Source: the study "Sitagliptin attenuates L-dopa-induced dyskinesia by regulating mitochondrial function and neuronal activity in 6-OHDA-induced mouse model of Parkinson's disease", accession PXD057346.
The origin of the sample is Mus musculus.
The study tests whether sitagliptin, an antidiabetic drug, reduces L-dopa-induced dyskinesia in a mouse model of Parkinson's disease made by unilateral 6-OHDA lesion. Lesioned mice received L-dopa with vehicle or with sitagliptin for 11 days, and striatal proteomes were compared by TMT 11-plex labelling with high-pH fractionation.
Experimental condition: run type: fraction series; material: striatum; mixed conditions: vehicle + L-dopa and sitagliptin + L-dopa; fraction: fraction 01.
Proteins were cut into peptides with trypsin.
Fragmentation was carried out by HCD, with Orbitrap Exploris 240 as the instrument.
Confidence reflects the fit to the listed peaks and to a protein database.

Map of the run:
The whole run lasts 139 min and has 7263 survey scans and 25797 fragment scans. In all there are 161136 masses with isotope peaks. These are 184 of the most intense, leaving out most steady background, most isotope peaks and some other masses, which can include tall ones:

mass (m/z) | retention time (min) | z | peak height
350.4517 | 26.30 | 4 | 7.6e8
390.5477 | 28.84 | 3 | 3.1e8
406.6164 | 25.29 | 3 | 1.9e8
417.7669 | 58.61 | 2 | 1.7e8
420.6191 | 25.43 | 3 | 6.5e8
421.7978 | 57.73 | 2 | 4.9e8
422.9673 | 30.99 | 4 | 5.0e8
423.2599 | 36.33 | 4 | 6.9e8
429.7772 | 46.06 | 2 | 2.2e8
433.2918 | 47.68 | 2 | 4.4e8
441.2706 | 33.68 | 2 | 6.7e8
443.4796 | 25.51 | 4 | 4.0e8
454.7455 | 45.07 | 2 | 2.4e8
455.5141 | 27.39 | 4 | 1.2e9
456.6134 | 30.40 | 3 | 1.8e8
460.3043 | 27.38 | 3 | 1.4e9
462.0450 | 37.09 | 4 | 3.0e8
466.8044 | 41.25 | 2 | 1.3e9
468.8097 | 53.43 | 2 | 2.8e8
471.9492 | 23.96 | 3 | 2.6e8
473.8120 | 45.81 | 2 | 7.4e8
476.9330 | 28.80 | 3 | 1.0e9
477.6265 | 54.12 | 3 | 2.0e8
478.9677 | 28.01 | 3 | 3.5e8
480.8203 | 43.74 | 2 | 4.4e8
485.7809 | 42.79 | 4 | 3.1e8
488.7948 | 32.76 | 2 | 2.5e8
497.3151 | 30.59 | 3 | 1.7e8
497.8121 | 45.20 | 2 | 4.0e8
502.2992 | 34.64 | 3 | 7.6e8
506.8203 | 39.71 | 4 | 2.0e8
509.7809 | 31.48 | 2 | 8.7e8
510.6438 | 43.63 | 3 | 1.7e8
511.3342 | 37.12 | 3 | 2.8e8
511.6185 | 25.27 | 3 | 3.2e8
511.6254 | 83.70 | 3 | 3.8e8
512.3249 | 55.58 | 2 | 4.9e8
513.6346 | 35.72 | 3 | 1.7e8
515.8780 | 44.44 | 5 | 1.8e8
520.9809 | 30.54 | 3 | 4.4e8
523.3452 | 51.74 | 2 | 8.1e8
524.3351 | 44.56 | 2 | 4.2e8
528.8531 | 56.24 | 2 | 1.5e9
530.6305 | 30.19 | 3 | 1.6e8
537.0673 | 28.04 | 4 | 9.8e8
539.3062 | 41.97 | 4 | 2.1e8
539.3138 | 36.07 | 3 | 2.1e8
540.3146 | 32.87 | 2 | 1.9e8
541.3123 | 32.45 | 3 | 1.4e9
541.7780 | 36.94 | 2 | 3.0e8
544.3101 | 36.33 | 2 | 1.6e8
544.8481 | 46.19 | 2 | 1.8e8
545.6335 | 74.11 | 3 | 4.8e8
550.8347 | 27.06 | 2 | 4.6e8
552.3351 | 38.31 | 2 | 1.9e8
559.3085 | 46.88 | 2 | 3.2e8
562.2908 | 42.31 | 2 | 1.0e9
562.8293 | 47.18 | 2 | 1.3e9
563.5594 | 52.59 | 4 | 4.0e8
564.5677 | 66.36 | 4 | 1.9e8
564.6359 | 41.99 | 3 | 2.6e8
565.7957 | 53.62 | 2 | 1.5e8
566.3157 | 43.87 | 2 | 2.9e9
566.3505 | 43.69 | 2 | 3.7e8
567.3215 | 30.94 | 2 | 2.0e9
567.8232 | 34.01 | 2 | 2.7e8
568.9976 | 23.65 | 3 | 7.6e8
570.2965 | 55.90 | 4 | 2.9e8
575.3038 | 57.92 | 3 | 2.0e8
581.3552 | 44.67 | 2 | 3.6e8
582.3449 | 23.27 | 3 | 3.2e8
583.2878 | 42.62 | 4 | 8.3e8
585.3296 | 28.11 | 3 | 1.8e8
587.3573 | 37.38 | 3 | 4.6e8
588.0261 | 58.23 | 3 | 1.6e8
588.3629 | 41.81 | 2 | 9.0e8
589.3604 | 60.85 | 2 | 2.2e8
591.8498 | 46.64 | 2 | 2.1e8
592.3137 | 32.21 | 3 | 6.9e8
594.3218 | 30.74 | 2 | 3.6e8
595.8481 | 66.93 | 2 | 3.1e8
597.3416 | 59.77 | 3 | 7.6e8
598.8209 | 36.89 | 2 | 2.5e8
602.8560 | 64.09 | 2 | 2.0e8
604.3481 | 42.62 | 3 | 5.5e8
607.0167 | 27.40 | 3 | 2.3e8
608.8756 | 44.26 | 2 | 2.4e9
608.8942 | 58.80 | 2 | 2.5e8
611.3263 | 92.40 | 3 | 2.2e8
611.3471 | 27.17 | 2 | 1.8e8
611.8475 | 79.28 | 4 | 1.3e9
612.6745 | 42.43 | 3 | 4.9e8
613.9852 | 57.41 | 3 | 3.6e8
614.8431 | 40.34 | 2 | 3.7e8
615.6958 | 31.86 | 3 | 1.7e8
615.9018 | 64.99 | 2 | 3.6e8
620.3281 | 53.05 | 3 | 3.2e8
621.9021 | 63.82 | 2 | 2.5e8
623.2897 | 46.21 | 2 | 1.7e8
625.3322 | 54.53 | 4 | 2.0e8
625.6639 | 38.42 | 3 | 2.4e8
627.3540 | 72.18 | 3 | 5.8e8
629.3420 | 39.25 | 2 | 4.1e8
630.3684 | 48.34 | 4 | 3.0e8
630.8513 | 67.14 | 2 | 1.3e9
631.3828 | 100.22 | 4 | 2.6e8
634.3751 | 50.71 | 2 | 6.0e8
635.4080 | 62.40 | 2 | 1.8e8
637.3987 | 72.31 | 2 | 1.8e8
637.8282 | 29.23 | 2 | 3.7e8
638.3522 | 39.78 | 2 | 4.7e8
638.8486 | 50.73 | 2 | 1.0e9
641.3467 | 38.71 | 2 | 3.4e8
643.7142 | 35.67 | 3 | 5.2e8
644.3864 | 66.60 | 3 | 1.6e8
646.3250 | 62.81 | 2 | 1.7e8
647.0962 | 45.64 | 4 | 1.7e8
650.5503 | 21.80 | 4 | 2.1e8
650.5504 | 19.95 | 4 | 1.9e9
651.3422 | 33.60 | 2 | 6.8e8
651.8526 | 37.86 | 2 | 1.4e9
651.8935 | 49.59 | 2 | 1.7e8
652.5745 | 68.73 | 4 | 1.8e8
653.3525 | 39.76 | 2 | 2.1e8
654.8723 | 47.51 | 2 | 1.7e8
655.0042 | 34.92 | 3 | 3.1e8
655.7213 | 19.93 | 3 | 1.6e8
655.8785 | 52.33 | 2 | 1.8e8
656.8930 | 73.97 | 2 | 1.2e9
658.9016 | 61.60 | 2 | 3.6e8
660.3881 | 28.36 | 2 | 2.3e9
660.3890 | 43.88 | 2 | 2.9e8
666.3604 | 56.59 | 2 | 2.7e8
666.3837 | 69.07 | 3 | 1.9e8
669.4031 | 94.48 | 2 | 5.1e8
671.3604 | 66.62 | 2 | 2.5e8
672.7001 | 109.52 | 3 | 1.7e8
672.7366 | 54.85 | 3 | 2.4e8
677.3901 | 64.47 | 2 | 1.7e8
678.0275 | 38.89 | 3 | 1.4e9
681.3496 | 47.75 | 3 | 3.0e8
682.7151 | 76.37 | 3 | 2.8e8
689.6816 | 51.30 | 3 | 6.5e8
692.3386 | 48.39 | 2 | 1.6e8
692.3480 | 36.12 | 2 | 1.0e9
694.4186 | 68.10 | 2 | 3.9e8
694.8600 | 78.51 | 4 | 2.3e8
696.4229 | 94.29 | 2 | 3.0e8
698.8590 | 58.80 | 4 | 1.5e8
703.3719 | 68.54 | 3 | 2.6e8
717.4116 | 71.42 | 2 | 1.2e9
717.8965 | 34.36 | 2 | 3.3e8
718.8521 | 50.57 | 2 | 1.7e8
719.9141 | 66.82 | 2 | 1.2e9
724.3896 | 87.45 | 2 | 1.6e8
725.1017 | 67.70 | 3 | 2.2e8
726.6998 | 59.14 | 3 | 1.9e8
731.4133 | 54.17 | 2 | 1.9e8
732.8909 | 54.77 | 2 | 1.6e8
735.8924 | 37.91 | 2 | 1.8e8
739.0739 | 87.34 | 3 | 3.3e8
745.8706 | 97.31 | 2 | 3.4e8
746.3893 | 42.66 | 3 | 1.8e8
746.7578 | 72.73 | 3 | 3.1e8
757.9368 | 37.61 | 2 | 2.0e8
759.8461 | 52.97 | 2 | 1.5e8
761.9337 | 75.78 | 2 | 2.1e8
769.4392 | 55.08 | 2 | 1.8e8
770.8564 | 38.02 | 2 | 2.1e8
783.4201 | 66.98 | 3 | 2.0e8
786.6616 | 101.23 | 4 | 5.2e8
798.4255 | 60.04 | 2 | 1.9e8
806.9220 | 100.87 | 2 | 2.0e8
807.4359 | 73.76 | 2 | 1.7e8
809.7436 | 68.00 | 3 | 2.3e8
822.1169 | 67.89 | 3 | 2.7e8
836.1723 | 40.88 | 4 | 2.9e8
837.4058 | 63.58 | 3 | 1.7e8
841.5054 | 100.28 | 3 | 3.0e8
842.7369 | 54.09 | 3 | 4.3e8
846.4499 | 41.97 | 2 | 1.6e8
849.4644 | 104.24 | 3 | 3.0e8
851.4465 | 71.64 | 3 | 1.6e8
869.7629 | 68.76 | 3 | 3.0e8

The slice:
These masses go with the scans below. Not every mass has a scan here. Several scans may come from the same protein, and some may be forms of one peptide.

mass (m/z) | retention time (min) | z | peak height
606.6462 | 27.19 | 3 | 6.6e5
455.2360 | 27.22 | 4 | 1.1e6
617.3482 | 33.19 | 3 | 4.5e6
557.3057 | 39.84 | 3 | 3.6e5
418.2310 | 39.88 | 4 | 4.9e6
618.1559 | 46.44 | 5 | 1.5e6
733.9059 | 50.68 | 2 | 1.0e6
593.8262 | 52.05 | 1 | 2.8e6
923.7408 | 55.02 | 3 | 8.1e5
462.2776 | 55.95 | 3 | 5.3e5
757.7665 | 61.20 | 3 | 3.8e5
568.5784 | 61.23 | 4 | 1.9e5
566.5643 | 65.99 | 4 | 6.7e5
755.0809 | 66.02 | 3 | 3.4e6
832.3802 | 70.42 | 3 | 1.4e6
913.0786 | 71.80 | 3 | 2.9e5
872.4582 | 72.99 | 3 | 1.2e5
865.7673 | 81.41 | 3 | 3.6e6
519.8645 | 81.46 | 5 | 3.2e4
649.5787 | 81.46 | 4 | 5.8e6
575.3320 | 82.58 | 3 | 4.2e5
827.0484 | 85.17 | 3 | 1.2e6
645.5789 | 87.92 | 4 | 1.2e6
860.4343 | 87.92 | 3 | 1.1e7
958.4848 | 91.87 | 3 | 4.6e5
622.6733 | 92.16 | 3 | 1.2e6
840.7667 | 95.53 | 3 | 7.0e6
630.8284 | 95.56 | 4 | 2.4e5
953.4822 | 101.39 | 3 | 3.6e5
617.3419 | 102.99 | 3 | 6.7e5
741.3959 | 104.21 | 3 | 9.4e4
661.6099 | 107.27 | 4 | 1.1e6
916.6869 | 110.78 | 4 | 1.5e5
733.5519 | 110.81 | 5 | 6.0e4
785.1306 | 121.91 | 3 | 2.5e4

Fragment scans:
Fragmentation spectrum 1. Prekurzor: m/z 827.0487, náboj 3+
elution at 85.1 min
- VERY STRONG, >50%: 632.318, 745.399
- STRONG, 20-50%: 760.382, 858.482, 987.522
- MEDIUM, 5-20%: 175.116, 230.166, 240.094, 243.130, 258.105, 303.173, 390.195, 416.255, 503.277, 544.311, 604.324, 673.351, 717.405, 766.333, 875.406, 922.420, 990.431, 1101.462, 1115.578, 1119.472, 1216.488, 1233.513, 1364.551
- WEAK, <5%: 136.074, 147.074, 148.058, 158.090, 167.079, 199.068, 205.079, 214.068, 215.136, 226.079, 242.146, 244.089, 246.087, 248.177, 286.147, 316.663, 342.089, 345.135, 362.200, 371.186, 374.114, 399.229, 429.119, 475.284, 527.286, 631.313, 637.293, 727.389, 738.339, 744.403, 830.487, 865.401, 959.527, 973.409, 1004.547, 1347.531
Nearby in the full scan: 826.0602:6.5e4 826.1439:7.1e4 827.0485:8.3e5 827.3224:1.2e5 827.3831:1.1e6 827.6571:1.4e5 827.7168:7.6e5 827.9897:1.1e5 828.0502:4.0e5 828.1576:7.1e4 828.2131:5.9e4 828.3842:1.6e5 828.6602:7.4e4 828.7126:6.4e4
Proposed sequence: (tmt)-C(cam)LEILEQMNEDDSEQLQR, 99%
Source protein: Beclin-1 (Becn1, O88597)
Peak labels: 632.318 b3, 745.399 b4, 858.482 b5, 760.382 y6, 987.522 b6, 875.406 y7, 990.431 y8, 175.116 y1, 1233.513 y10, 503.277 b2, 544.311 y4, 1119.472 y9, 717.405 a4, 390.195 b1, 1115.578 b7, 303.173 y2, 604.324 a3, 240.094 internal EQ-H2O, 416.255 y3, 243.130 internal LE, 1364.551 y11, 230.166 whole tag, 1216.488 y10-NH3, 673.351 y5, 1101.462 y9-H2O, 258.105 internal EQ, 286.147 y2-NH3, 244.089 internal NE, 830.487 a5, 527.286 y4-NH3, 959.527 a6, 215.136 internal LE-CO, 1347.531 y11-NH3, 371.186 internal LEQ, 242.146 internal QL, 246.087 internal MN, 475.284 a2, 727.389 b4-H2O, 399.229 y3-NH3, 362.200 a1, 226.079 internal NE-H2O, 973.409 y8-NH3, 345.135 internal SEQ, 158.090 y1-NH3

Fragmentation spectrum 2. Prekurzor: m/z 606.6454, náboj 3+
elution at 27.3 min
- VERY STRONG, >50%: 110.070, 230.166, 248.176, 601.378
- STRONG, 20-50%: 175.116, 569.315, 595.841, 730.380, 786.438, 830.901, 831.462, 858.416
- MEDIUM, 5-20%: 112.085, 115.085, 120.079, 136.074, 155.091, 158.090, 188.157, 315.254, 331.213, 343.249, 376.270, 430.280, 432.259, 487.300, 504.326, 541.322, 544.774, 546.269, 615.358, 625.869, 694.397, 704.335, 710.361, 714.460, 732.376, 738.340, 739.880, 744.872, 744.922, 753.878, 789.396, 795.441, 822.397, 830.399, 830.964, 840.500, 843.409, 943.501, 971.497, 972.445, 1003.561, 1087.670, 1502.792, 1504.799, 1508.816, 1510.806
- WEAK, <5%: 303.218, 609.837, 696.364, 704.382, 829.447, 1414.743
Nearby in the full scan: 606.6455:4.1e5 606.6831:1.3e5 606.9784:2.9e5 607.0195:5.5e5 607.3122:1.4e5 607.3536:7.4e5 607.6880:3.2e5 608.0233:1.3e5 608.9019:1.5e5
Proposed sequence: (tmt)-LSGQDVERGTFSHR, 99%
Source protein: 2-oxoglutarate dehydrogenase complex component E1 (Ogdh, Q60597)
Peak labels: 230.166 whole tag, 110.070 imm H, 730.380 b5, 175.116 y1, 544.774 y9^2+, 704.335 y6, 487.300 b3, 753.878 b12^2+, 972.445 y8-NH3, 843.409 y7-NH3, 112.085 imm R-NH3, 738.340 y13^2+, 430.280 b2, 343.249 b1, 615.358 b4, 710.361 b11^2+, 315.254 a1, 158.090 y1-NH3, 120.079 imm F, 546.269 y4, 744.872 b12-H2O^2+, 829.447 b6

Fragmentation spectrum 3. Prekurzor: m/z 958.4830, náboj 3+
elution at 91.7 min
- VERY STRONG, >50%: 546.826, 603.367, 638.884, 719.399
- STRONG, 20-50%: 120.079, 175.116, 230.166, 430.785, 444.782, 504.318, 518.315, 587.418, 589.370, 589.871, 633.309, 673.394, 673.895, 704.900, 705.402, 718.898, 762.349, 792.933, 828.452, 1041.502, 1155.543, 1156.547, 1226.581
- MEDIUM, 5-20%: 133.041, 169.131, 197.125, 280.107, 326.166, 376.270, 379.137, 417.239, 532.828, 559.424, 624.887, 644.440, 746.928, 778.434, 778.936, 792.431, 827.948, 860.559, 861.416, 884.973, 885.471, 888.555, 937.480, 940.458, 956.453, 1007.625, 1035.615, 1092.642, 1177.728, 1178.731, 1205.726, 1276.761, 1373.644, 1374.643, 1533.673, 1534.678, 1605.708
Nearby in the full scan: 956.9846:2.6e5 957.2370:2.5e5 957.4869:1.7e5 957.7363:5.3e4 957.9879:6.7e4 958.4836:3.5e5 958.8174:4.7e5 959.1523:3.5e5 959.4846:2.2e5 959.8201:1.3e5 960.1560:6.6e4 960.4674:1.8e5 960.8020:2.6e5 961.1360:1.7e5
Proposed sequence: (tmt)-K(tmt)GPFFGLAC(cam)FANM(ox)PVESELER, 99%
Source protein: DENN domain-containing protein 11 (Dennd11, Q3UHG7)
Peak labels: 546.826 b6^2+, 603.367 b7^2+, 638.884 b8^2+, 719.399 b9^2+ isotope, 175.116 y1, 718.898 b9^2+, 633.309 y5, 230.166 whole tag, 518.315 b5^2+, 762.349 y6, 1156.547 y10-CH4SO isotope, 1155.543 y10-CH4SO, 587.418 b1, 1041.502 y9-CH4SO, 1226.581 y11-CH4SO, 444.782 b4^2+, 828.452 b11^2+ isotope, 120.079 imm F, 1092.642 b6, 885.471 b12^2+ isotope, 1205.726 b7, 1374.643 y12-CH4SO isotope, 417.239 y3, 1534.678 y13-CH4SO isotope, 1276.761 b8, 827.948 b11^2+, 1373.644 y12-CH4SO, 1035.615 b5, 1178.731 a7 isotope, 792.431 b10^2+, 197.125 internal PV, 1533.673 y13-CH4SO, 860.559 a4, 888.555 b4, 884.973 b12^2+, 861.416 y7, 133.041 imm C(cam), 644.440 b2, 1007.625 a5, 1177.728 a7, 169.131 internal PV-CO, 379.137 internal AC(cam)F, 559.424 a1, 940.458 y8-H2O, 326.166 internal PVE

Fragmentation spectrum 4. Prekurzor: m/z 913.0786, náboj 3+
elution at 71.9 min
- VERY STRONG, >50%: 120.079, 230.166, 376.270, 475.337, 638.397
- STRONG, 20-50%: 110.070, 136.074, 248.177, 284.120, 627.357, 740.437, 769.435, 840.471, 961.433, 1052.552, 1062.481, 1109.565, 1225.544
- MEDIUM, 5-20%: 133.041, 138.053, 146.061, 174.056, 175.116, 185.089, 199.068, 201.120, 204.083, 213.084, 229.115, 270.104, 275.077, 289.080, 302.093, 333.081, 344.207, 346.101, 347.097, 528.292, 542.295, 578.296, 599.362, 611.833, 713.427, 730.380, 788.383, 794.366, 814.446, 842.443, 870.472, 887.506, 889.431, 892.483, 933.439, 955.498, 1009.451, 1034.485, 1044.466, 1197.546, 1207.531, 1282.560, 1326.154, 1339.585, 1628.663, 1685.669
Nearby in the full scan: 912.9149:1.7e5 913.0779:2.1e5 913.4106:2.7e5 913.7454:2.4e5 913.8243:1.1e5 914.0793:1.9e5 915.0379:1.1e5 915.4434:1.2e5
Proposed sequence: (ac)-MDGEEK(tmt)TYGGC(cam)EGPDAMYVK(tmt), 99%
Source protein: Elongin-C (Eloc, P83940)
Peak labels: 638.397 y3, 230.166 whole tag, 376.270 y1, 475.337 y2, 769.435 y4, 840.471 y5, 961.433 b6, 1062.481 b7, 136.074 imm Y, 1052.552 y7, 1109.565 y8, 1225.544 b8, 284.120 internal EGP, 1044.466 b7-H2O, 133.041 imm C(cam), 174.056 b1, 270.104 internal GPD, 213.084 internal PD, 146.061 a1, 289.080 b2, 302.093 internal DGE, 955.498 y6, 1197.546 a8, 933.439 a6, 1339.585 b10, 1282.560 b9, 346.101 b3, 1685.669 b13, 347.097 internal GC(cam)E, 275.077 internal GGC(cam), 185.089 internal PD-CO, 1207.531 b8-H2O, 1034.485 a7, 1628.663 b12

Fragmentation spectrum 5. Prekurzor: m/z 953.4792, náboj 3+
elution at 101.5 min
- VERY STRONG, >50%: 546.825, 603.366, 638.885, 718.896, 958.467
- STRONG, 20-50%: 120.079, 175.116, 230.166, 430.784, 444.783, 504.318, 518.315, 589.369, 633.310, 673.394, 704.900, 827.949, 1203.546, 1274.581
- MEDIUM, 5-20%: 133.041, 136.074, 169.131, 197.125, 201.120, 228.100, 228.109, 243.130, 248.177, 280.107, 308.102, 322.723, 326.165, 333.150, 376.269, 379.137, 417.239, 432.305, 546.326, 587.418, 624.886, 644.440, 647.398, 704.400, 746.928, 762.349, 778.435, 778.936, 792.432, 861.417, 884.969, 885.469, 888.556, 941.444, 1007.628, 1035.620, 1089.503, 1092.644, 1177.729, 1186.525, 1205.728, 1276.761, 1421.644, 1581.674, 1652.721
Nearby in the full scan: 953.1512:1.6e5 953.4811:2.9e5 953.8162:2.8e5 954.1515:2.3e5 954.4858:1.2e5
Proposed sequence: (tmt)-K(tmt)GPFFGLAC(cam)FANMPVESELER selected as M+1, 90%
Source protein: DENN domain-containing protein 11 (Dennd11, Q3UHG7)
Peak labels: 958.467 y8, 546.825 b6^2+, 603.366 b7^2+, 638.885 b8^2+, 718.896 b9^2+, 1274.581 y11, 175.116 y1, 1203.546 y10, 633.310 y5, 444.783 b4^2+, 230.166 whole tag, 518.315 b5^2+, 827.949 b11^2+, 120.079 imm F, 587.418 b1, 1092.644 b6, 1089.503 y9, 792.432 b10^2+, 1421.644 y12, 417.239 y3, 885.469 b12^2+ isotope, 169.131 internal PV-CO, 762.349 y6, 1276.761 b8, 1205.728 b7, 197.125 internal PV, 1581.674 y13, 1177.729 a7, 133.041 imm C(cam), 861.417 y7, 644.440 b2, 1652.721 y14, 322.723 b2^2+, 1007.628 a5, 1035.620 b5, 888.556 b4, 884.969 b12^2+, 333.150 internal FAN, 280.107 internal C(cam)F-CO, 326.165 internal PVE, 1186.525 y10-NH3, 379.137 internal AC(cam)F, 308.102 internal C(cam)F, 243.130 internal EL, 941.444 y8-NH3

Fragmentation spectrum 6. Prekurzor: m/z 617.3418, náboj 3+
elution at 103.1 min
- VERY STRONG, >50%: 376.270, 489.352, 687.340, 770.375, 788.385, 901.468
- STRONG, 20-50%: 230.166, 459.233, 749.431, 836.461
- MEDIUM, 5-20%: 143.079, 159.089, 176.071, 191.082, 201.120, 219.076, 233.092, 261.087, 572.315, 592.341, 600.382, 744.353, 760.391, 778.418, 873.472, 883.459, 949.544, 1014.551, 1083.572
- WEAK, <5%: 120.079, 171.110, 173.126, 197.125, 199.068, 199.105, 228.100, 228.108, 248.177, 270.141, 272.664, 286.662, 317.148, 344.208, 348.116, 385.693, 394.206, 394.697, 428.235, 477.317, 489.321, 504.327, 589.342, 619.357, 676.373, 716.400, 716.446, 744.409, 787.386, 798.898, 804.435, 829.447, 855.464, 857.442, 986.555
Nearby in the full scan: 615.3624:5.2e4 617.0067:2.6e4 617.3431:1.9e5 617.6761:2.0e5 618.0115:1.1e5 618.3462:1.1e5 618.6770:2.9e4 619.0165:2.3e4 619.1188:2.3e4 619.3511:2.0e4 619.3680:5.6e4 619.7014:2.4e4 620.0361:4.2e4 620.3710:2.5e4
Proposed sequence: (tmt)-NDLDTLLSMEIK(tmt), 99%
Source protein: Engulfment and cell motility protein 1 (Elmo1, Q8BPU7)
Peak labels: 788.385 b5, 687.340 b4, 376.270 y1, 489.352 y2, 770.375 b5-H2O, 901.468 b6, 836.461 y5, 459.233 b2, 230.166 whole tag, 749.431 y4, 572.315 b3, 1083.572 b8-H2O, 191.082 internal SM-CO, 873.472 a6, 600.382 y3-H2O, 883.459 b6-H2O, 760.391 a5, 949.544 y6, 1014.551 b7, 219.076 internal SM, 233.092 internal ME-CO, 261.087 internal ME, 201.120 internal LS, 986.555 a7, 344.208 b1, 348.116 internal SME, 173.126 internal LS-CO

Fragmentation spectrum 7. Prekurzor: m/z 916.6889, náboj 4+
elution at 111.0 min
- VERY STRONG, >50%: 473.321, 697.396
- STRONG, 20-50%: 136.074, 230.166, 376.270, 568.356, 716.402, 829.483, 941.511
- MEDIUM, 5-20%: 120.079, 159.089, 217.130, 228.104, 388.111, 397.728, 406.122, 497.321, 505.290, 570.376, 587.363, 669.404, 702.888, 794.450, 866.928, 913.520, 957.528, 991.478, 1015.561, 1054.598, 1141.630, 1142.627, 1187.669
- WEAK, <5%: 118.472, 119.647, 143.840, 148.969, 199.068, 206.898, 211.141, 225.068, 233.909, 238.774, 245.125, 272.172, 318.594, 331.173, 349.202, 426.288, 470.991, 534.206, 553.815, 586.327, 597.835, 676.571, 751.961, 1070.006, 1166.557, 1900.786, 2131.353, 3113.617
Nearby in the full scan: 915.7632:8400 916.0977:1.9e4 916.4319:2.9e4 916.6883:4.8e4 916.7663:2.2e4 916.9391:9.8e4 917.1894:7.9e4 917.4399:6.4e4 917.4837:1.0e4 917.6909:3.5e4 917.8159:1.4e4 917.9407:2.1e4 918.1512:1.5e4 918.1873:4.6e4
Proposed sequence: (tmt)-PVAAEPFLSGTSSNYVEEM(ox)YC(cam)AWLENPK(tmt), 98%
Source protein: 2-oxoglutarate dehydrogenase complex component E1 (Ogdh, Q60597)
Peak labels: 697.396 b5, 473.321 y2, 941.511 b7, 716.402 y4, 568.356 b4, 376.270 y1, 136.074 imm Y, 829.483 y5, 230.166 whole tag, 497.321 b3, 159.089 imm W, 1054.598 b8, 587.363 y3, 1015.561 y6, 217.130 internal PF-CO, 388.111 internal EEM(ox)-H2O, 120.079 imm F, 406.122 internal EEM(ox), 669.404 a5, 794.450 b6, 913.520 a7, 1142.627 b9 isotope, 1141.630 b9, 245.125 internal PF, 426.288 b2

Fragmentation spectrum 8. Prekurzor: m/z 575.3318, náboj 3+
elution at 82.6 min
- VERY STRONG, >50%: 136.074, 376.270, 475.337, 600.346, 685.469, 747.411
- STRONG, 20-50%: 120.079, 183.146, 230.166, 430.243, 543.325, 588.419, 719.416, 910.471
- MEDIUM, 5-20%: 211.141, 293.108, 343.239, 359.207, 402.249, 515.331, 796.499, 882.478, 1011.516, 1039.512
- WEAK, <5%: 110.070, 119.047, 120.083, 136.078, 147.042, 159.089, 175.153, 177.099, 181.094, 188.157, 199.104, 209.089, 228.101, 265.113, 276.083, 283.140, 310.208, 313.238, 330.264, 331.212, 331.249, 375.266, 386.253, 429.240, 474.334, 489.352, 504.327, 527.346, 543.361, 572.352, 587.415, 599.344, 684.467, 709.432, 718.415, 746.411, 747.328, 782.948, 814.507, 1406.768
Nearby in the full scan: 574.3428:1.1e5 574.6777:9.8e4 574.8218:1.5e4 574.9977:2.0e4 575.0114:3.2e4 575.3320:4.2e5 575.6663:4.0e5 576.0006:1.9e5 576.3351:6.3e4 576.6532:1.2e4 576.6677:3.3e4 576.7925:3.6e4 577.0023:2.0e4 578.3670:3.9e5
Proposed sequence: (tmt)-EAIGFYEPIVK(tmt), 99%
Source protein: Intraflagellar transport protein 70B (Ift70b, Q9CY00) (or a close relative)
Peak labels: 600.346 b4, 475.337 y2, 136.074 imm Y, 747.411 b5, 685.469 y4, 376.270 y1, 120.079 imm F, 183.146 internal PI-CO, 719.416 a5, 588.419 y3, 430.243 b2, 543.325 b3, 910.471 b6, 230.166 whole tag, 211.141 internal PI, 359.207 b1, 1039.512 b7, 882.478 a6, 515.331 a3, 343.239 y4^2+, 402.249 a2, 1011.516 a7, 293.108 internal YE, 796.499 y5-H2O, 814.507 y5, 331.212 a1, 265.113 internal YE-CO, 310.208 internal PIV, 572.352 a4

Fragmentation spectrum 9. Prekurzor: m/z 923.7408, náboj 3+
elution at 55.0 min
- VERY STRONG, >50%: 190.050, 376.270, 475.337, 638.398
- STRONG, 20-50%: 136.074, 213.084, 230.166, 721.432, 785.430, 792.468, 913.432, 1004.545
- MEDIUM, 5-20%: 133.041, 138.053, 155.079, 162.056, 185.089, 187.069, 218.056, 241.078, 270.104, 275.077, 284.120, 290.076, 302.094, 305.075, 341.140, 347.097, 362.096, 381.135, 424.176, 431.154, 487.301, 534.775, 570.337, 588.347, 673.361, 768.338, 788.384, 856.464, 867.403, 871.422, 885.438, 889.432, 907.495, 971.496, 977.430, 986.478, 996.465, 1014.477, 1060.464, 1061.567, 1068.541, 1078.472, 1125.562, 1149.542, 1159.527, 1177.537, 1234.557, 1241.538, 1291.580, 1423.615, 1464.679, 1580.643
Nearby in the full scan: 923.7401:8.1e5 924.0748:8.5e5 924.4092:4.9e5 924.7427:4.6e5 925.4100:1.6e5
Against scan 4, the neutral mass is about 31.99 Da heavier. The peaks in common include that scan's y1, y2 and y3.
Proposed sequence: (ac)-M(ox)DGEEK(tmt)TYGGC(cam)EGPDAM(ox)YVK(tmt), 99%
Source protein: Elongin-C (Eloc, P83940)
Peak labels: 638.398 y3, 376.270 y1, 475.337 y2, 190.050 b1, 721.432 y4-CH4SO, 230.166 whole tag, 792.468 y5-CH4SO, 136.074 imm Y, 1004.545 y7-CH4SO, 213.084 internal PD, 913.432 b6-CH4SO, 785.430 y4, 1061.567 y8-CH4SO, 284.120 internal EGP, 270.104 internal GPD, 1014.477 b7-CH4SO, 977.430 b6, 1078.472 b7, 856.464 y5, 133.041 imm C(cam), 907.495 y6-CH4SO, 302.094 internal DGE, 1060.464 b7-H2O, 362.096 b3, 305.075 b2, 1177.537 b8-CH4SO, 431.154 internal PDAM(ox), 487.301 internal EK(tmt), 534.775 y7^2+, 347.097 internal GC(cam)E, 1125.562 y8, 673.361 internal GEEK(tmt), 1291.580 b10-CH4SO, 1241.538 b8, 155.079 internal GP, 275.077 internal GGC(cam), 290.076 internal C(cam)E, 570.337 internal EK(tmt)T-H2O, 218.056 internal GC(cam), 1580.643 b12-CH4SO, 1234.557 b9-CH4SO, 971.496 y6, 1068.541 y7, 187.069 internal GE, 588.347 internal EK(tmt)T, 1464.679 y12-CH4SO, 185.089 internal PD-CO, 162.056 a1, 341.140 internal GPDA, 241.078 b2-CH4SO

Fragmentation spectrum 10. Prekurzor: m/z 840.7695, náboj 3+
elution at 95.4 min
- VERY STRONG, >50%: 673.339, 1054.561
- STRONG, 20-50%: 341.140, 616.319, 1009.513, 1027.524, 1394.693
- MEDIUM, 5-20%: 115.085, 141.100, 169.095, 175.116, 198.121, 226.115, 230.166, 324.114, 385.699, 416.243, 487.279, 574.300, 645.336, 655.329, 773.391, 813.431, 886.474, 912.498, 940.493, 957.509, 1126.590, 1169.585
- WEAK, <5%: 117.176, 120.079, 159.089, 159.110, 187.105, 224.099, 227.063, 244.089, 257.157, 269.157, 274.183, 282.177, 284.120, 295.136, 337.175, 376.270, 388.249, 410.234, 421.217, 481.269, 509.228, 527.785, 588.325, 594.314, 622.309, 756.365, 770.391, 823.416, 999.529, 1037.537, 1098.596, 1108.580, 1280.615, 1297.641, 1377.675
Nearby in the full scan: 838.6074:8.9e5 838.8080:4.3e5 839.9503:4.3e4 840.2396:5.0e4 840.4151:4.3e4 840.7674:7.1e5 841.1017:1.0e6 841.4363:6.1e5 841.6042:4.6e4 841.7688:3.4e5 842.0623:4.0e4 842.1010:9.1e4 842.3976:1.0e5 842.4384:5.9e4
Proposed sequence: (tmt)-WAEGPAVSVPQDPALQAGGWVR, 99%
Source protein: DENN domain-containing protein 11 (Dennd11, Q3UHG7)
Peak labels: 1054.561 y10, 673.339 b4, 1009.513 b8-H2O, 1394.693 y13, 616.319 b3, 341.140 internal PQD, 1027.524 b8, 940.493 b7, 773.391 y7, 645.336 y6, 1169.585 y11, 226.115 internal PQ, 169.095 internal PA, 487.279 b2, 230.166 whole tag, 416.243 b1, 175.116 y1, 886.474 y8, 574.300 y5, 957.509 y9, 912.498 a7, 655.329 b4-H2O, 1126.590 b9, 141.100 internal PA-CO, 198.121 internal PQ-CO, 1108.580 b9-H2O, 284.120 internal EGP, 410.234 internal PALQ, 244.089 internal QD, 588.325 a3, 1037.537 y10-NH3, 999.529 a8, 756.365 y7-NH3, 770.391 b5, 388.249 a1, 1098.596 a9, 509.228 internal PQDPA, 1280.615 y12-NH3, 823.416 b6-H2O, 282.177 internal PAL, 1297.641 y12, 187.105 internal VS, 159.110 internal VS-CO, 257.157 y2-NH3, 622.309 internal PQDPAL, 527.785 y10^2+, 481.269 internal PALQA, 159.089 imm W, 1377.675 y13-NH3, 274.183 y2

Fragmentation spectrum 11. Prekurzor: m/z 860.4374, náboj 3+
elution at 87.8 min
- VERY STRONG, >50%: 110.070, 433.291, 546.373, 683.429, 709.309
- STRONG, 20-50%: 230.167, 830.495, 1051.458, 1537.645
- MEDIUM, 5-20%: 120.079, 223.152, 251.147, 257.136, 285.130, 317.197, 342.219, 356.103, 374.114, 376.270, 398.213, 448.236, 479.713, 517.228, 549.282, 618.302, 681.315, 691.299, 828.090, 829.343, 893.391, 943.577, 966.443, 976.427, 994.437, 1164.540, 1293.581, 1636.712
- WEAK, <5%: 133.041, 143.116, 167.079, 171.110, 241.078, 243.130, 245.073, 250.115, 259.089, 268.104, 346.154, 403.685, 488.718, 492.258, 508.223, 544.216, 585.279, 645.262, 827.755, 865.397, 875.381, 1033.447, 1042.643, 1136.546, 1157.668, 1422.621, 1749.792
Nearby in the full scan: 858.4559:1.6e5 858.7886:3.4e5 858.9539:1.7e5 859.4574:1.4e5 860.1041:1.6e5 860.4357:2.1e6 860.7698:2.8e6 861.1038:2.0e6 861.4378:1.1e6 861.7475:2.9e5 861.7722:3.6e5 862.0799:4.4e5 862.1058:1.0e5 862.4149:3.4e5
Proposed sequence: (tmt)-SMTC(cam)PSTGLEEDVLFHIGK(tmt), 99%
Source protein: 2-oxoglutarate dehydrogenase complex component E1 (Ogdh, Q60597)
Peak labels: 433.291 y2, 546.373 y3, 709.309 b4, 110.070 imm H, 683.429 y4, 1051.458 b8, 830.495 y5, 230.167 whole tag, 1537.645 b12, 994.437 b7, 549.282 b3, 893.391 b6, 681.315 a4, 1164.540 b9, 342.219 y4^2+, 943.577 y6, 285.130 internal FH, 223.152 internal HI-CO, 376.270 y1, 398.213 internal LFH, 448.236 b2, 120.079 imm F, 1293.581 b10, 356.103 internal EED-H2O, 317.197 b1, 251.147 internal HI, 1636.712 b13, 257.136 internal FH-CO, 374.114 internal EED, 691.299 b4-H2O, 976.427 b7-H2O, 966.443 a7, 585.279 internal PSTGLE, 133.041 imm C(cam), 865.397 a6, 875.381 b6-H2O, 143.116 internal GL-CO, 1749.792 b14, 243.130 internal LE, 1136.546 a9, 171.110 internal GL, 1033.447 b8-H2O, 241.078 internal EE-H2O, 1042.643 y7, 1157.668 y8, 259.089 internal EE, 1422.621 b11, 245.073 internal ED

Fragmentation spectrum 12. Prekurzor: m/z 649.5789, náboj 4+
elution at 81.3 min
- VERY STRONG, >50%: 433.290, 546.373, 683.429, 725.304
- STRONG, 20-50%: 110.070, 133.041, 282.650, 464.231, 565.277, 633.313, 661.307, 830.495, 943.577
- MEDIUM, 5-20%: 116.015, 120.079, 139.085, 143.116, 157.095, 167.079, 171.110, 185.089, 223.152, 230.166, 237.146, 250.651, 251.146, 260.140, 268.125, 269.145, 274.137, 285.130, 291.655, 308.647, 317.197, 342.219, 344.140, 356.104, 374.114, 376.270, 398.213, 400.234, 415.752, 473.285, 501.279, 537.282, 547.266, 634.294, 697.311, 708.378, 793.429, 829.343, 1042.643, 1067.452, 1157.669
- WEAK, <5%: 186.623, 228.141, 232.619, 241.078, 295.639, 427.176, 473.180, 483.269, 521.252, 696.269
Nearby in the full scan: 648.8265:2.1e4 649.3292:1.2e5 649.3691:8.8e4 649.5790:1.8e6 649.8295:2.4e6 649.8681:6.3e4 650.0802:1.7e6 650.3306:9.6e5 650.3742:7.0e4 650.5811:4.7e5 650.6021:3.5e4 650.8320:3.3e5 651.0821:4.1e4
Against scan 11, this peptide measures about 16.00 Da heavier. Shared peaks include that scan's y2, y3, y4, y4^2+, y5, y6, y7 and y8. Shifted by that mass: that scan's b2 to 464.231, b3 to 565.277, b4 to 725.304, b8 to 1067.452.
Proposed sequence: (tmt)-SM(ox)TC(cam)PSTGLEEDVLFHIGK(tmt), 99%
Source protein: 2-oxoglutarate dehydrogenase complex component E1 (Ogdh, Q60597)
Peak labels: 433.290 y2, 546.373 y3, 683.429 y4, 725.304 b4, 830.495 y5, 133.041 imm C(cam), 565.277 b3, 110.070 imm H, 464.231 b2, 943.577 y6, 661.307 b4-CH4SO, 697.311 a4, 230.166 whole tag, 342.219 y4^2+, 376.270 y1, 547.266 b3-H2O, 501.279 b3-CH4SO, 317.197 b1, 537.282 a3, 157.095 internal PS-CO, 398.213 internal LFH, 285.130 internal FH, 167.079 internal PS-H2O, 143.116 internal GL-CO, 120.079 imm F, 356.104 internal EED-H2O, 374.114 internal EED, 223.152 internal HI-CO, 185.089 internal PS, 708.378 y10^2+, 1067.452 b8, 1042.643 y7, 171.110 internal GL, 400.234 b2-CH4SO, 793.429 y12^2+, 1157.669 y8, 415.752 y5^2+, 251.146 internal HI, 344.140 internal EDV, 473.180 internal EEDV

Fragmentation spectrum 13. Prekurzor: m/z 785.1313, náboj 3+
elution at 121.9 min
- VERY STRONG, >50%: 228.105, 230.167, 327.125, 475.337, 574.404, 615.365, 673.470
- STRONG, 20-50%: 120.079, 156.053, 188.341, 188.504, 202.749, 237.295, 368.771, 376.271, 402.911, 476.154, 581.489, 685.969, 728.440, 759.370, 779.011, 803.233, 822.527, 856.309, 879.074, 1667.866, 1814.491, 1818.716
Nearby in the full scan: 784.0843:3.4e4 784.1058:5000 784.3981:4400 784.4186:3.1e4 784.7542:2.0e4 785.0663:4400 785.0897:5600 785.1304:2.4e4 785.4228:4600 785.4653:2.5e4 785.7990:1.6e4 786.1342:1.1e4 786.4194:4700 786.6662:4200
Proposed sequence: unassigned

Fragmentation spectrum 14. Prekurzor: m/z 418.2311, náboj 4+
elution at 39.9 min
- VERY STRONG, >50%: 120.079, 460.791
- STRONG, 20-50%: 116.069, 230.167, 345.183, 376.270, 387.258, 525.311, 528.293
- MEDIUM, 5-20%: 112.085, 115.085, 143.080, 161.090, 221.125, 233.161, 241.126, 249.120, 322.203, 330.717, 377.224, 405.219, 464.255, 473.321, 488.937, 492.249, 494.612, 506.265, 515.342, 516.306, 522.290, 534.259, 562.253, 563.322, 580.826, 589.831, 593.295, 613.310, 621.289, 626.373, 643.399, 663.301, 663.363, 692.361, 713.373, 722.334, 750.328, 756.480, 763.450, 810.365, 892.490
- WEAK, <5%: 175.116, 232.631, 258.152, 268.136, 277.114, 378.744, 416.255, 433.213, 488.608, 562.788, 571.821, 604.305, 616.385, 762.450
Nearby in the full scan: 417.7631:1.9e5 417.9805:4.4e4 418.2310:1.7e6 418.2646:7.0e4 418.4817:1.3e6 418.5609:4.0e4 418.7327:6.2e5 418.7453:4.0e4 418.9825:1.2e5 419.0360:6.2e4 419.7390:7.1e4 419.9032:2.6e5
Proposed sequence: STRFEEFLQRK(tmt), 99%
Source protein: 2-oxoglutarate dehydrogenase complex component E1 (Ogdh, Q60597)
Peak labels: 120.079 imm F, 460.791 y5^2+, 230.167 whole tag, 387.258 y4^2+, 525.311 y6^2+, 376.270 y1, 528.293 y10^3+, 345.183 b3, 621.289 b5, 643.399 y3-NH3, 330.717 y3^2+, 593.295 a5, 515.342 y2-NH3, 663.363 y8^2+, 750.328 b6, 249.120 internal FE-CO, 494.612 y9^3+, 516.306 y6-H2O^2+, 589.831 y7^2+, 112.085 imm R-NH3, 534.259 internal TRFE, 492.249 b4, 580.826 y7-H2O^2+, 722.334 a6, 161.090 a2, 405.219 internal TRF, 464.255 a4, 756.480 y4-NH3, 562.253 internal RFEE, 322.203 y3-NH3^2+, 277.114 internal FE, 378.744 y4-NH3^2+, 258.152 internal TR, 433.213 internal RFE

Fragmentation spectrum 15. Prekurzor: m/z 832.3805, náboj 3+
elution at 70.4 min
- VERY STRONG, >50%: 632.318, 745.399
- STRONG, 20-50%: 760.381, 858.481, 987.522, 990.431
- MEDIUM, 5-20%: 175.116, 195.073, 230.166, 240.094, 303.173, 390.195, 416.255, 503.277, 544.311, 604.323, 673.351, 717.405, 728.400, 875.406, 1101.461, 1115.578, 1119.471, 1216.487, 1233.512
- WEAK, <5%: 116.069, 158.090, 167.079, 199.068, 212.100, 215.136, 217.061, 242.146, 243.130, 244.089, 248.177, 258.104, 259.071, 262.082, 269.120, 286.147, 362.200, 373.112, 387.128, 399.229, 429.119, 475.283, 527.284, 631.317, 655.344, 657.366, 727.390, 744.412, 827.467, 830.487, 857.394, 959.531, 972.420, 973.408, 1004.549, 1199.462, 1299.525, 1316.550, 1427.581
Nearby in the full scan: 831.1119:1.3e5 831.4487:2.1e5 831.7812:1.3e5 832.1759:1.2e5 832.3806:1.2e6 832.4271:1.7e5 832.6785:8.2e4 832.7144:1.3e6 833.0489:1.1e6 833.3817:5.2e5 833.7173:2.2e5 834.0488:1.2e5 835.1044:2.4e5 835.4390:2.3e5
Against scan 1, this peptide measures about 16.00 Da heavier. Recurring here: scan 1's y3, y4, y5, y6, y7, y8, y9 and y10.
Proposed sequence: (tmt)-C(cam)LEILEQM(ox)NEDDSEQLQR, 99%
Source protein: Beclin-1 (Becn1, O88597)
Peak labels: 632.318 b3, 745.399 b4, 858.481 b5, 760.381 y6, 987.522 b6, 990.431 y8, 175.116 y1, 875.406 y7, 544.311 y4, 390.195 b1, 503.277 b2, 1233.512 y10, 303.173 y2, 717.405 a4, 604.323 a3, 1119.471 y9, 416.255 y3, 230.166 whole tag, 673.351 y5, 240.094 internal EQ-H2O, 1101.461 y9-H2O, 1115.578 b7, 1216.487 y10-NH3, 286.147 y2-NH3, 243.130 internal LE, 1316.550 y11-CH4SO, 830.487 a5, 258.104 internal EQ, 262.082 internal M(ox)N, 475.283 a2, 527.284 y4-NH3, 959.531 a6, 244.089 internal NE, 362.200 a1, 215.136 internal LE-CO, 972.420 y8-H2O, 399.229 y3-NH3, 242.146 internal QL, 158.090 y1-NH3, 857.394 y7-H2O, 973.408 y8-NH3, 727.390 b4-H2O, 655.344 y5-H2O

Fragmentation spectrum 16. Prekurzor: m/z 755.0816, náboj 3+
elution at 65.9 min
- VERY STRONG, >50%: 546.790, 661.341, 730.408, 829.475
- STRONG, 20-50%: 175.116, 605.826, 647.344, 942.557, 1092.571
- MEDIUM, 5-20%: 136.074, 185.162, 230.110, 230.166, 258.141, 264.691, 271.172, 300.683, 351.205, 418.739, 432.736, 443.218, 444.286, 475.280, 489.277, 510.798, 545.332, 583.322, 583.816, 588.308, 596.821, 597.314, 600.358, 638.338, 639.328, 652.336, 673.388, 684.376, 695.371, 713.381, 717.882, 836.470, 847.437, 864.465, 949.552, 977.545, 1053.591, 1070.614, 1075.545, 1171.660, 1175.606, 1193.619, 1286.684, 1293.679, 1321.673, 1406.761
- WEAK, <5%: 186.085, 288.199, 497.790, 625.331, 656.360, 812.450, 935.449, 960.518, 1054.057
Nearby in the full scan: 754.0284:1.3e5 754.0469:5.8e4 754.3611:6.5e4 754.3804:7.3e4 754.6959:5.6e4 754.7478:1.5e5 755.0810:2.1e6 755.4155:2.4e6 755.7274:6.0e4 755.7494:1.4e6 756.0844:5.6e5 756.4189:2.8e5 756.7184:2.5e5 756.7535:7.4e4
Proposed sequence: (tmt)-VRDTYLDTQIVGQTGVIR, 99%
Source protein: Transcription elongation factor SPT5 (Supt5h, O55201)
Peak labels: 546.790 b7^2+, 730.408 y7, 829.475 y8, 661.341 b9^2+, 942.557 y9, 1092.571 b7, 175.116 y1, 597.314 b8^2+, 847.437 b5-NH3, 588.308 b8-H2O^2+, 1321.673 b9, 1171.660 y11, 684.376 b4-NH3, 136.074 imm Y, 652.336 b9-H2O^2+, 545.332 y5, 300.683 b3^2+, 1070.614 y10, 1293.679 a9, 444.286 y4, 673.388 y6, 1193.619 b8, 717.882 b10^2+, 230.110 internal TQ, 1053.591 y10-NH3, 271.172 y2-NH3, 489.277 b6^2+, 1075.545 b7-NH3, 1175.606 b8-H2O, 230.166 whole tag, 864.465 b5, 432.736 b5^2+, 713.381 y7-NH3, 949.552 a6, 836.470 a5, 600.358 b3, 258.141 internal TGV, 977.545 b6, 1286.684 y12, 351.205 b4^2+, 960.518 b6-NH3, 656.360 y6-NH3, 186.085 internal GQ, 812.450 y8-NH3, 288.199 y2

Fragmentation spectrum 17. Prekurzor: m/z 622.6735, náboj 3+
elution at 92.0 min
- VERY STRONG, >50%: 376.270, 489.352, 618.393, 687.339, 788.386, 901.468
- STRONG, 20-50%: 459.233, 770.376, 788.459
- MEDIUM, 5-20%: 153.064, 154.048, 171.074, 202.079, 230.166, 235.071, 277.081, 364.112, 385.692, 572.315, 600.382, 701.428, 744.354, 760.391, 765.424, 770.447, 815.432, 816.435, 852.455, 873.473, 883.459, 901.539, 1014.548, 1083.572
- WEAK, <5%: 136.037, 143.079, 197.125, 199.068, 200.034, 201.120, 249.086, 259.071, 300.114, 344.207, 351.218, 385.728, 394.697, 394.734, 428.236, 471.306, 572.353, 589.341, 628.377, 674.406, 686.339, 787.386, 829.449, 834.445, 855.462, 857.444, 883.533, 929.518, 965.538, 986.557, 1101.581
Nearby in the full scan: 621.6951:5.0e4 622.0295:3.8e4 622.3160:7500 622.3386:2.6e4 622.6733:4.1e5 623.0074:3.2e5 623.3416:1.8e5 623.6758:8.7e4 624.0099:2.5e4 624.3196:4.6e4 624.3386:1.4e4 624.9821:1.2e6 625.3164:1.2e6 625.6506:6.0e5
Against scan 6, the neutral mass is about 16.00 Da heavier. The peaks in common include that scan's b2, b3, b4, b5, b6, b7, y1 and y2. Shifted by that mass: that scan's y4 to 765.424, y5 to 852.455, y6 to 965.538.
Proposed sequence: (tmt)-NDLDTLLSM(ox)EIK(tmt), 99%
Source protein: Engulfment and cell motility protein 1 (Elmo1, Q8BPU7)
Peak labels: 788.386 b5, 687.339 b4, 376.270 y1, 489.352 y2, 618.393 y3, 901.468 b6, 770.376 b5-H2O, 788.459 y5-CH4SO, 459.233 b2, 701.428 y4-CH4SO, 873.473 a6, 572.315 b3, 230.166 whole tag, 883.459 b6-H2O, 600.382 y3-H2O, 852.455 y5, 760.391 a5, 235.071 internal SM(ox), 1014.548 b7, 901.539 y6-CH4SO, 765.424 y4, 364.112 internal SM(ox)E, 1083.572 b8-H2O, 277.081 internal M(ox)E, 201.120 internal LS, 986.557 a7, 965.538 y6, 259.071 internal M(ox)E-H2O, 249.086 internal M(ox)E-CO, 1101.581 b8, 344.207 b1, 834.445 y5-H2O

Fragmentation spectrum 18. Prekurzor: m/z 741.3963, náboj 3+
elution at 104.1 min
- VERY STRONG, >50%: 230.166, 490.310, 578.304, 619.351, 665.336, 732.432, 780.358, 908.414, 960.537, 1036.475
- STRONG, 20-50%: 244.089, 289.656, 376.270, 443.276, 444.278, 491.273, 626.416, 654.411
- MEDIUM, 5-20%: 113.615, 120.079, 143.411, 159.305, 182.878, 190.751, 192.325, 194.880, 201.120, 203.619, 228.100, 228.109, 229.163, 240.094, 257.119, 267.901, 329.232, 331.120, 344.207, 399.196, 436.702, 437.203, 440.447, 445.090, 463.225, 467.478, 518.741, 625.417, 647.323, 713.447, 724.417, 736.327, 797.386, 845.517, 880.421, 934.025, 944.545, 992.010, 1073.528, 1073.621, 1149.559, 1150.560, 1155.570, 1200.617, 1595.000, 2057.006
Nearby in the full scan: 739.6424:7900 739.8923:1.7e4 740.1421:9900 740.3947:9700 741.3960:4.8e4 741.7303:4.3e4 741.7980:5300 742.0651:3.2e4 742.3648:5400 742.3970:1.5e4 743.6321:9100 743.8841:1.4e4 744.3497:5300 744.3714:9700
Proposed sequence: (tmt)-NFSSDQQLIDLLENK(tmt), 99%
Source protein: Chromodomain-helicase-DNA-binding protein 6 (Chd6, A3KFM7)
Peak labels: 780.358 b5, 619.351 y3, 490.310 y2, 1036.475 b7, 578.304 b3, 230.166 whole tag, 665.336 b4, 732.432 y4, 908.414 b6, 960.537 y6, 376.270 y1, 491.273 b2, 244.089 internal DQ, 845.517 y5, 880.421 a6, 1150.560 b8 isotope, 344.207 b1, 1073.621 y7, 120.079 imm F, 1149.559 b8, 331.120 internal SDQ, 257.119 internal QQ, 647.323 b4-H2O

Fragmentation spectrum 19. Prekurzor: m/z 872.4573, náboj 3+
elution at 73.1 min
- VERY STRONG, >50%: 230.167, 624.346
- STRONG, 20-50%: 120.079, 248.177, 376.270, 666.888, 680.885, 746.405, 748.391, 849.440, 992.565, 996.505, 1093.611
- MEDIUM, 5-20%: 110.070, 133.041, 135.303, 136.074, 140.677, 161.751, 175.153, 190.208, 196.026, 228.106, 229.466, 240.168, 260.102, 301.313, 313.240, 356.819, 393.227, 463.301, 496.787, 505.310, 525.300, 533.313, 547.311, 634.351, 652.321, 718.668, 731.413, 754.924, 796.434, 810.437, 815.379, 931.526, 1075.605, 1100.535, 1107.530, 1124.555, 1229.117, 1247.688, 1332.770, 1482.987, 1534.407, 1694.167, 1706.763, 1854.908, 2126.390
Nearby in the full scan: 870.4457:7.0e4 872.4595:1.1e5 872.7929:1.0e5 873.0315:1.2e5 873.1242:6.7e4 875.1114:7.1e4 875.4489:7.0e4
Proposed sequence: (tmt)-Q(deam)K(tmt)FETPGIMQFTNEEK(tmt), 98%
Source protein: 2-oxoglutarate dehydrogenase complex component E1 (Ogdh, Q60597)
Peak labels: 624.346 b7^2+, 230.167 whole tag, 996.505 y6, 376.270 y1, 849.440 y5, 680.885 b8^2+, 746.405 b9^2+, 748.391 y4, 1093.611 b5, 120.079 imm F, 992.565 b4, 634.351 y3, 547.311 b5^2+, 505.310 y2, 496.787 b4^2+, 1247.688 b7, 810.437 b10^2+, 1124.555 y7, 1107.530 y7-NH3, 260.102 internal MQ, 1075.605 b5-H2O

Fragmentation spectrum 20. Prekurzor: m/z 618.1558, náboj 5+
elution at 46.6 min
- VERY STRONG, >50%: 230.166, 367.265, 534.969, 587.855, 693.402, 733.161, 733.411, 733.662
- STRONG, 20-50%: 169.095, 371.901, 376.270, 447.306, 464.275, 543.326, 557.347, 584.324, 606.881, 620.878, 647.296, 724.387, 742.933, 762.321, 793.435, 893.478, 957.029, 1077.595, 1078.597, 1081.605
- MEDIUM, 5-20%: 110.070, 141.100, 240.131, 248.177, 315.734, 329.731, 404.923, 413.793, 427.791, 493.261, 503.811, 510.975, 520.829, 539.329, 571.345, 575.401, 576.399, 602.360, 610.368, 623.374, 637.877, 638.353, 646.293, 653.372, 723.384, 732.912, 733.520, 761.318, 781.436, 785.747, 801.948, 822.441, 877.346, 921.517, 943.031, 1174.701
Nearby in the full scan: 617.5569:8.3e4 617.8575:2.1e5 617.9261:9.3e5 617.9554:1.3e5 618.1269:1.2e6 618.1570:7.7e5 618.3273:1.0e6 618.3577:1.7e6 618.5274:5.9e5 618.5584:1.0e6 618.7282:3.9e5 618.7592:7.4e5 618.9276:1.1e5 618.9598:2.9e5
Proposed sequence: (tmt)-AK(tmt)PVWYAGRDPAAAPATGN(deam)K(tmt)K(tmt), 98%
Source protein: 2-oxoglutarate dehydrogenase complex component E1 (Ogdh, Q60597)
Peak labels: 367.265 y2^2+, 230.166 whole tag, 534.969 b10^3+, 587.855 y7^2+, 376.270 y1, 742.933 y11^2+, 793.435 b10-NH3^2+, 957.029 b14^2+, 602.360 b6^2+, 329.731 b2^2+, 638.353 b14^3+, 921.517 b13^2+, 503.811 y5^2+, 240.131 internal PAA, 427.791 b4^2+, 1174.701 y7, 733.520 y2, 520.829 b5^2+, 637.877 b7^2+, 623.374 y8^2+, 801.948 b10^2+, 539.329 y6^2+

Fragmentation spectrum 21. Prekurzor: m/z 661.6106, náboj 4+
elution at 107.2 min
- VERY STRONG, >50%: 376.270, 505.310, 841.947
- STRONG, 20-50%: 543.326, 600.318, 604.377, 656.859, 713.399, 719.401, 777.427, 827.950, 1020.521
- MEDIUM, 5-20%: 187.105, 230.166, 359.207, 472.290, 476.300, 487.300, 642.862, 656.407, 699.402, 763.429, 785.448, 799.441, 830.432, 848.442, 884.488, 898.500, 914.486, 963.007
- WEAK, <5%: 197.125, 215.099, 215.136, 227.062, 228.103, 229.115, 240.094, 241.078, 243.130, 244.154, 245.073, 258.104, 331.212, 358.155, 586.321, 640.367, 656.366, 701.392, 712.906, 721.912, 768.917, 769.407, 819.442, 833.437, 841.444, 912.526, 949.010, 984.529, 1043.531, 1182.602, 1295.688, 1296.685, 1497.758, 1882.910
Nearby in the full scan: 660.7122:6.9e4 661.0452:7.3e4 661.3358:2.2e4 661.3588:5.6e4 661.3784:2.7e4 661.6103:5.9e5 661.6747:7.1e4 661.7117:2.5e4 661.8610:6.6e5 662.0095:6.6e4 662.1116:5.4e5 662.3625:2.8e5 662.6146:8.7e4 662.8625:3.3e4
Proposed sequence: (tmt)-ELALEEERLIQELEDVEK(tmt), 99%
Source protein: Beclin-1 (Becn1, O88597)
Peak labels: 505.310 y2, 841.947 b12^2+, 376.270 y1, 777.427 b11^2+, 1020.521 b15^2+, 713.399 b10^2+, 719.401 y4, 543.326 b3, 656.859 b9^2+, 600.318 b8^2+, 604.377 y3, 230.166 whole tag, 848.442 y5, 187.105 internal DV-CO, 656.407 b4, 359.207 b1, 785.448 b5, 472.290 b2, 487.300 y2-H2O, 914.486 b6, 963.007 b14^2+, 830.432 y5-H2O, 833.437 b12-NH3^2+, 215.136 internal LE-CO, 243.130 internal LE, 227.062 internal ED-H2O, 245.073 internal ED, 258.104 internal QE, 1296.685 b9-NH3 isotope, 1182.602 b8-NH3, 331.212 a1, 244.154 y2-H2O^2+, 1043.531 b7, 358.155 internal LED, 215.099 internal DV, 1295.688 b9-NH3, 229.115 internal VE, 240.094 internal QE-H2O, 701.392 y4-H2O, 768.917 b11-NH3^2+

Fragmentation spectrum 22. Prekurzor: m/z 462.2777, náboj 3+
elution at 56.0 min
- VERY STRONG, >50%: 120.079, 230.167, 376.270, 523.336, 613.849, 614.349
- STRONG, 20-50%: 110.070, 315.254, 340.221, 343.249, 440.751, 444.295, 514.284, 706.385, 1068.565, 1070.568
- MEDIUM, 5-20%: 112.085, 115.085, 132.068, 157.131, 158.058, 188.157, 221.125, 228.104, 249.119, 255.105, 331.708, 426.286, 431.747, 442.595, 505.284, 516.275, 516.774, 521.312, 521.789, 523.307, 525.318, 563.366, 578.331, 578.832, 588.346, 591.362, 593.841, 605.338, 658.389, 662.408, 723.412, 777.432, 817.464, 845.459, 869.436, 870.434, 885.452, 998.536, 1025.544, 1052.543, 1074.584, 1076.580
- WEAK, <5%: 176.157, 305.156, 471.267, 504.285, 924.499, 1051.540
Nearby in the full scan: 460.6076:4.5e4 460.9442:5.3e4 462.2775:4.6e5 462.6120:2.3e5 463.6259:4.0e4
Proposed sequence: (tmt)-ITFDRFK(tmt), 99%
Source protein: CUB and Sushi multiple domains 2 (Csmd2, V9GX34)
Peak labels: 230.167 whole tag, 120.079 imm F, 523.336 y2, 376.270 y1, 706.385 b4, 340.221 y3^2+, 444.295 b2, 343.249 b1, 315.254 a1, 521.789 y6^2+, 777.432 y4-NH3, 591.362 b3, 662.408 y3-NH3, 431.747 b5^2+, 845.459 b5-NH3, 112.085 imm R-NH3, 221.125 internal TF-CO, 563.366 a3, 331.708 y3-NH3^2+, 249.119 internal TF, 505.284 b6^2+, 1025.544 y6-NH3, 426.286 b2-H2O, 924.499 y5-NH3, 471.267 y5^2+

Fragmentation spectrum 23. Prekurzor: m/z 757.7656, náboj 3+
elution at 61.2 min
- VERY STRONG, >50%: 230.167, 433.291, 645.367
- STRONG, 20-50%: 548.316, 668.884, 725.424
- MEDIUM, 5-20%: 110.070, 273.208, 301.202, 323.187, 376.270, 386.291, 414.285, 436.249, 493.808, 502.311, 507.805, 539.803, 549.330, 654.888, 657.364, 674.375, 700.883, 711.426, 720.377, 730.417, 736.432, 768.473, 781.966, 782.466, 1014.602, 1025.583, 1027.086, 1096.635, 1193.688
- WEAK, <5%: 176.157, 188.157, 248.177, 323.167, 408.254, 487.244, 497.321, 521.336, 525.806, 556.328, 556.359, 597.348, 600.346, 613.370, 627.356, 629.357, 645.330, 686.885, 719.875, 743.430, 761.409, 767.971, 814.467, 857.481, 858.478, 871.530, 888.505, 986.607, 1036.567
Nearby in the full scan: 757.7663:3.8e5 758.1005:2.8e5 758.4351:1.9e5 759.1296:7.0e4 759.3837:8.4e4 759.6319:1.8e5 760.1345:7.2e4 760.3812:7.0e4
Proposed sequence: (tmt)-AIM(ox)C(cam)K(tmt)PPQLIPN(deam)GK(tmt), 99%
Source protein: CUB and Sushi multiple domains 2 (Csmd2, V9GX34)
Peak labels: 645.367 y4, 433.291 y2, 230.167 whole tag, 548.316 y3, 700.883 b8^2+, 301.202 b1, 386.291 a2, 376.270 y1, 414.285 b2, 736.432 prec-CH4SO^3+, 549.330 internal PPQLI, 436.249 internal PPQL, 1193.688 y9, 539.803 b5^2+, 1014.602 b5-CH4SO, 273.208 a1, 323.187 y4^2+, 1096.635 y8, 497.321 b3-CH4SO, 597.348 y9^2+, 627.356 y4-H2O, 323.167 internal PPQ, 871.530 y6

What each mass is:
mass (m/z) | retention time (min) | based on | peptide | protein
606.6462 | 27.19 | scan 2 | (tmt)-LSGQDVERGTFSHR | Ogdh
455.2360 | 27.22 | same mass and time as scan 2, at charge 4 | (tmt)-LSGQDVERGTFSHR | Ogdh
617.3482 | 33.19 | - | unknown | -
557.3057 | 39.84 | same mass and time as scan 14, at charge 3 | STRFEEFLQRK(tmt) | Ogdh
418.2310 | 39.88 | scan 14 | STRFEEFLQRK(tmt) | Ogdh
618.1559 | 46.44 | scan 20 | (tmt)-AK(tmt)PVWYAGRDPAAAPATGN(deam)K(tmt)K(tmt) | Ogdh
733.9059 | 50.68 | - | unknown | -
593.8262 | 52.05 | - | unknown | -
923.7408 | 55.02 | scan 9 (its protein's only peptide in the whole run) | (ac)-M(ox)DGEEK(tmt)TYGGC(cam)EGPDAM(ox)YVK(tmt) | Eloc (rests on one peptide)
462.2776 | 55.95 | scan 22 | (tmt)-ITFDRFK(tmt) | Csmd2
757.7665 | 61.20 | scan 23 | (tmt)-AIM(ox)C(cam)K(tmt)PPQLIPN(deam)GK(tmt) | Csmd2
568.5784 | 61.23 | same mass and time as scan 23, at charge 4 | (tmt)-AIM(ox)C(cam)K(tmt)PPQLIPN(deam)GK(tmt) | Csmd2
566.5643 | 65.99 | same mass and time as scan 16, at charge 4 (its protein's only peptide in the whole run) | (tmt)-VRDTYLDTQIVGQTGVIR | Supt5h (rests on one peptide)
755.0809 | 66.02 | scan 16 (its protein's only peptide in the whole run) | (tmt)-VRDTYLDTQIVGQTGVIR | Supt5h (rests on one peptide)
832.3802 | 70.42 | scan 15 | (tmt)-C(cam)LEILEQM(ox)NEDDSEQLQR | Becn1
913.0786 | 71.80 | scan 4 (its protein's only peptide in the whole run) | (ac)-MDGEEK(tmt)TYGGC(cam)EGPDAMYVK(tmt) | Eloc (rests on one peptide)
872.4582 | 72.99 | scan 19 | (tmt)-Q(deam)K(tmt)FETPGIMQFTNEEK(tmt) | Ogdh
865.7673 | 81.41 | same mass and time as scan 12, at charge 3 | (tmt)-SM(ox)TC(cam)PSTGLEEDVLFHIGK(tmt) | Ogdh
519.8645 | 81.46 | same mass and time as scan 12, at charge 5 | (tmt)-SM(ox)TC(cam)PSTGLEEDVLFHIGK(tmt) | Ogdh
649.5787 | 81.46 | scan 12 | (tmt)-SM(ox)TC(cam)PSTGLEEDVLFHIGK(tmt) | Ogdh
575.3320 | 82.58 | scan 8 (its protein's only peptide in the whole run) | (tmt)-EAIGFYEPIVK(tmt) | Ift70b (or a close relative) (rests on one peptide)
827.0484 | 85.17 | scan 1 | (tmt)-C(cam)LEILEQMNEDDSEQLQR | Becn1
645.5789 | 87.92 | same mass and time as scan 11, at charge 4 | (tmt)-SMTC(cam)PSTGLEEDVLFHIGK(tmt) | Ogdh
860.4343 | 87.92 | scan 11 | (tmt)-SMTC(cam)PSTGLEEDVLFHIGK(tmt) | Ogdh
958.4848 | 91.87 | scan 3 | (tmt)-K(tmt)GPFFGLAC(cam)FANM(ox)PVESELER | Dennd11
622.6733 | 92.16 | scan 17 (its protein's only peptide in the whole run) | (tmt)-NDLDTLLSM(ox)EIK(tmt) | Elmo1 (rests on one peptide)
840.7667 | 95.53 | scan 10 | (tmt)-WAEGPAVSVPQDPALQAGGWVR | Dennd11
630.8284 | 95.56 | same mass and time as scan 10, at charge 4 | (tmt)-WAEGPAVSVPQDPALQAGGWVR | Dennd11
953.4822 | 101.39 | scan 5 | (tmt)-K(tmt)GPFFGLAC(cam)FANMPVESELER selected as M+1 | Dennd11
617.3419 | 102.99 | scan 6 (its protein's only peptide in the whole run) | (tmt)-NDLDTLLSMEIK(tmt) | Elmo1 (rests on one peptide)
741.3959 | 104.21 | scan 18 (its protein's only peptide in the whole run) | (tmt)-NFSSDQQLIDLLENK(tmt) | Chd6 (rests on one peptide)
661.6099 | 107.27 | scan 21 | (tmt)-ELALEEERLIQELEDVEK(tmt) | Becn1
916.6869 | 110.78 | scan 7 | (tmt)-PVAAEPFLSGTSSNYVEEM(ox)YC(cam)AWLENPK(tmt) | Ogdh
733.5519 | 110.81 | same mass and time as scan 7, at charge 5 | (tmt)-PVAAEPFLSGTSSNYVEEM(ox)YC(cam)AWLENPK(tmt) | Ogdh
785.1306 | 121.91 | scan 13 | unknown | -

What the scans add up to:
- Scans 1, 15 and 21: 2 peptides of Beclin-1 (Becn1, O88597). These scans cover residues 163-180 and 184-201 of its 448 residues.
- Scans 2, 7, 11, 12, 14, 19 and 20: 6 peptides of 2-oxoglutarate dehydrogenase complex component E1 (Ogdh, Q60597). These scans cover residues 43-70, 236-251, 261-271, 601-619, 673-686 and 980-1000 of its 1023 residues.
- Scans 3, 5 and 10: 2 peptides of DENN domain-containing protein 11 (Dennd11, Q3UHG7). These scans cover residues 13-34 and 127-147 of its 455 residues.
- Scans 22 and 23: 2 peptides of CUB and Sushi multiple domains 2 (Csmd2, V9GX34). These scans cover residues 837-843 and 3133-3146 of its 3611 residues.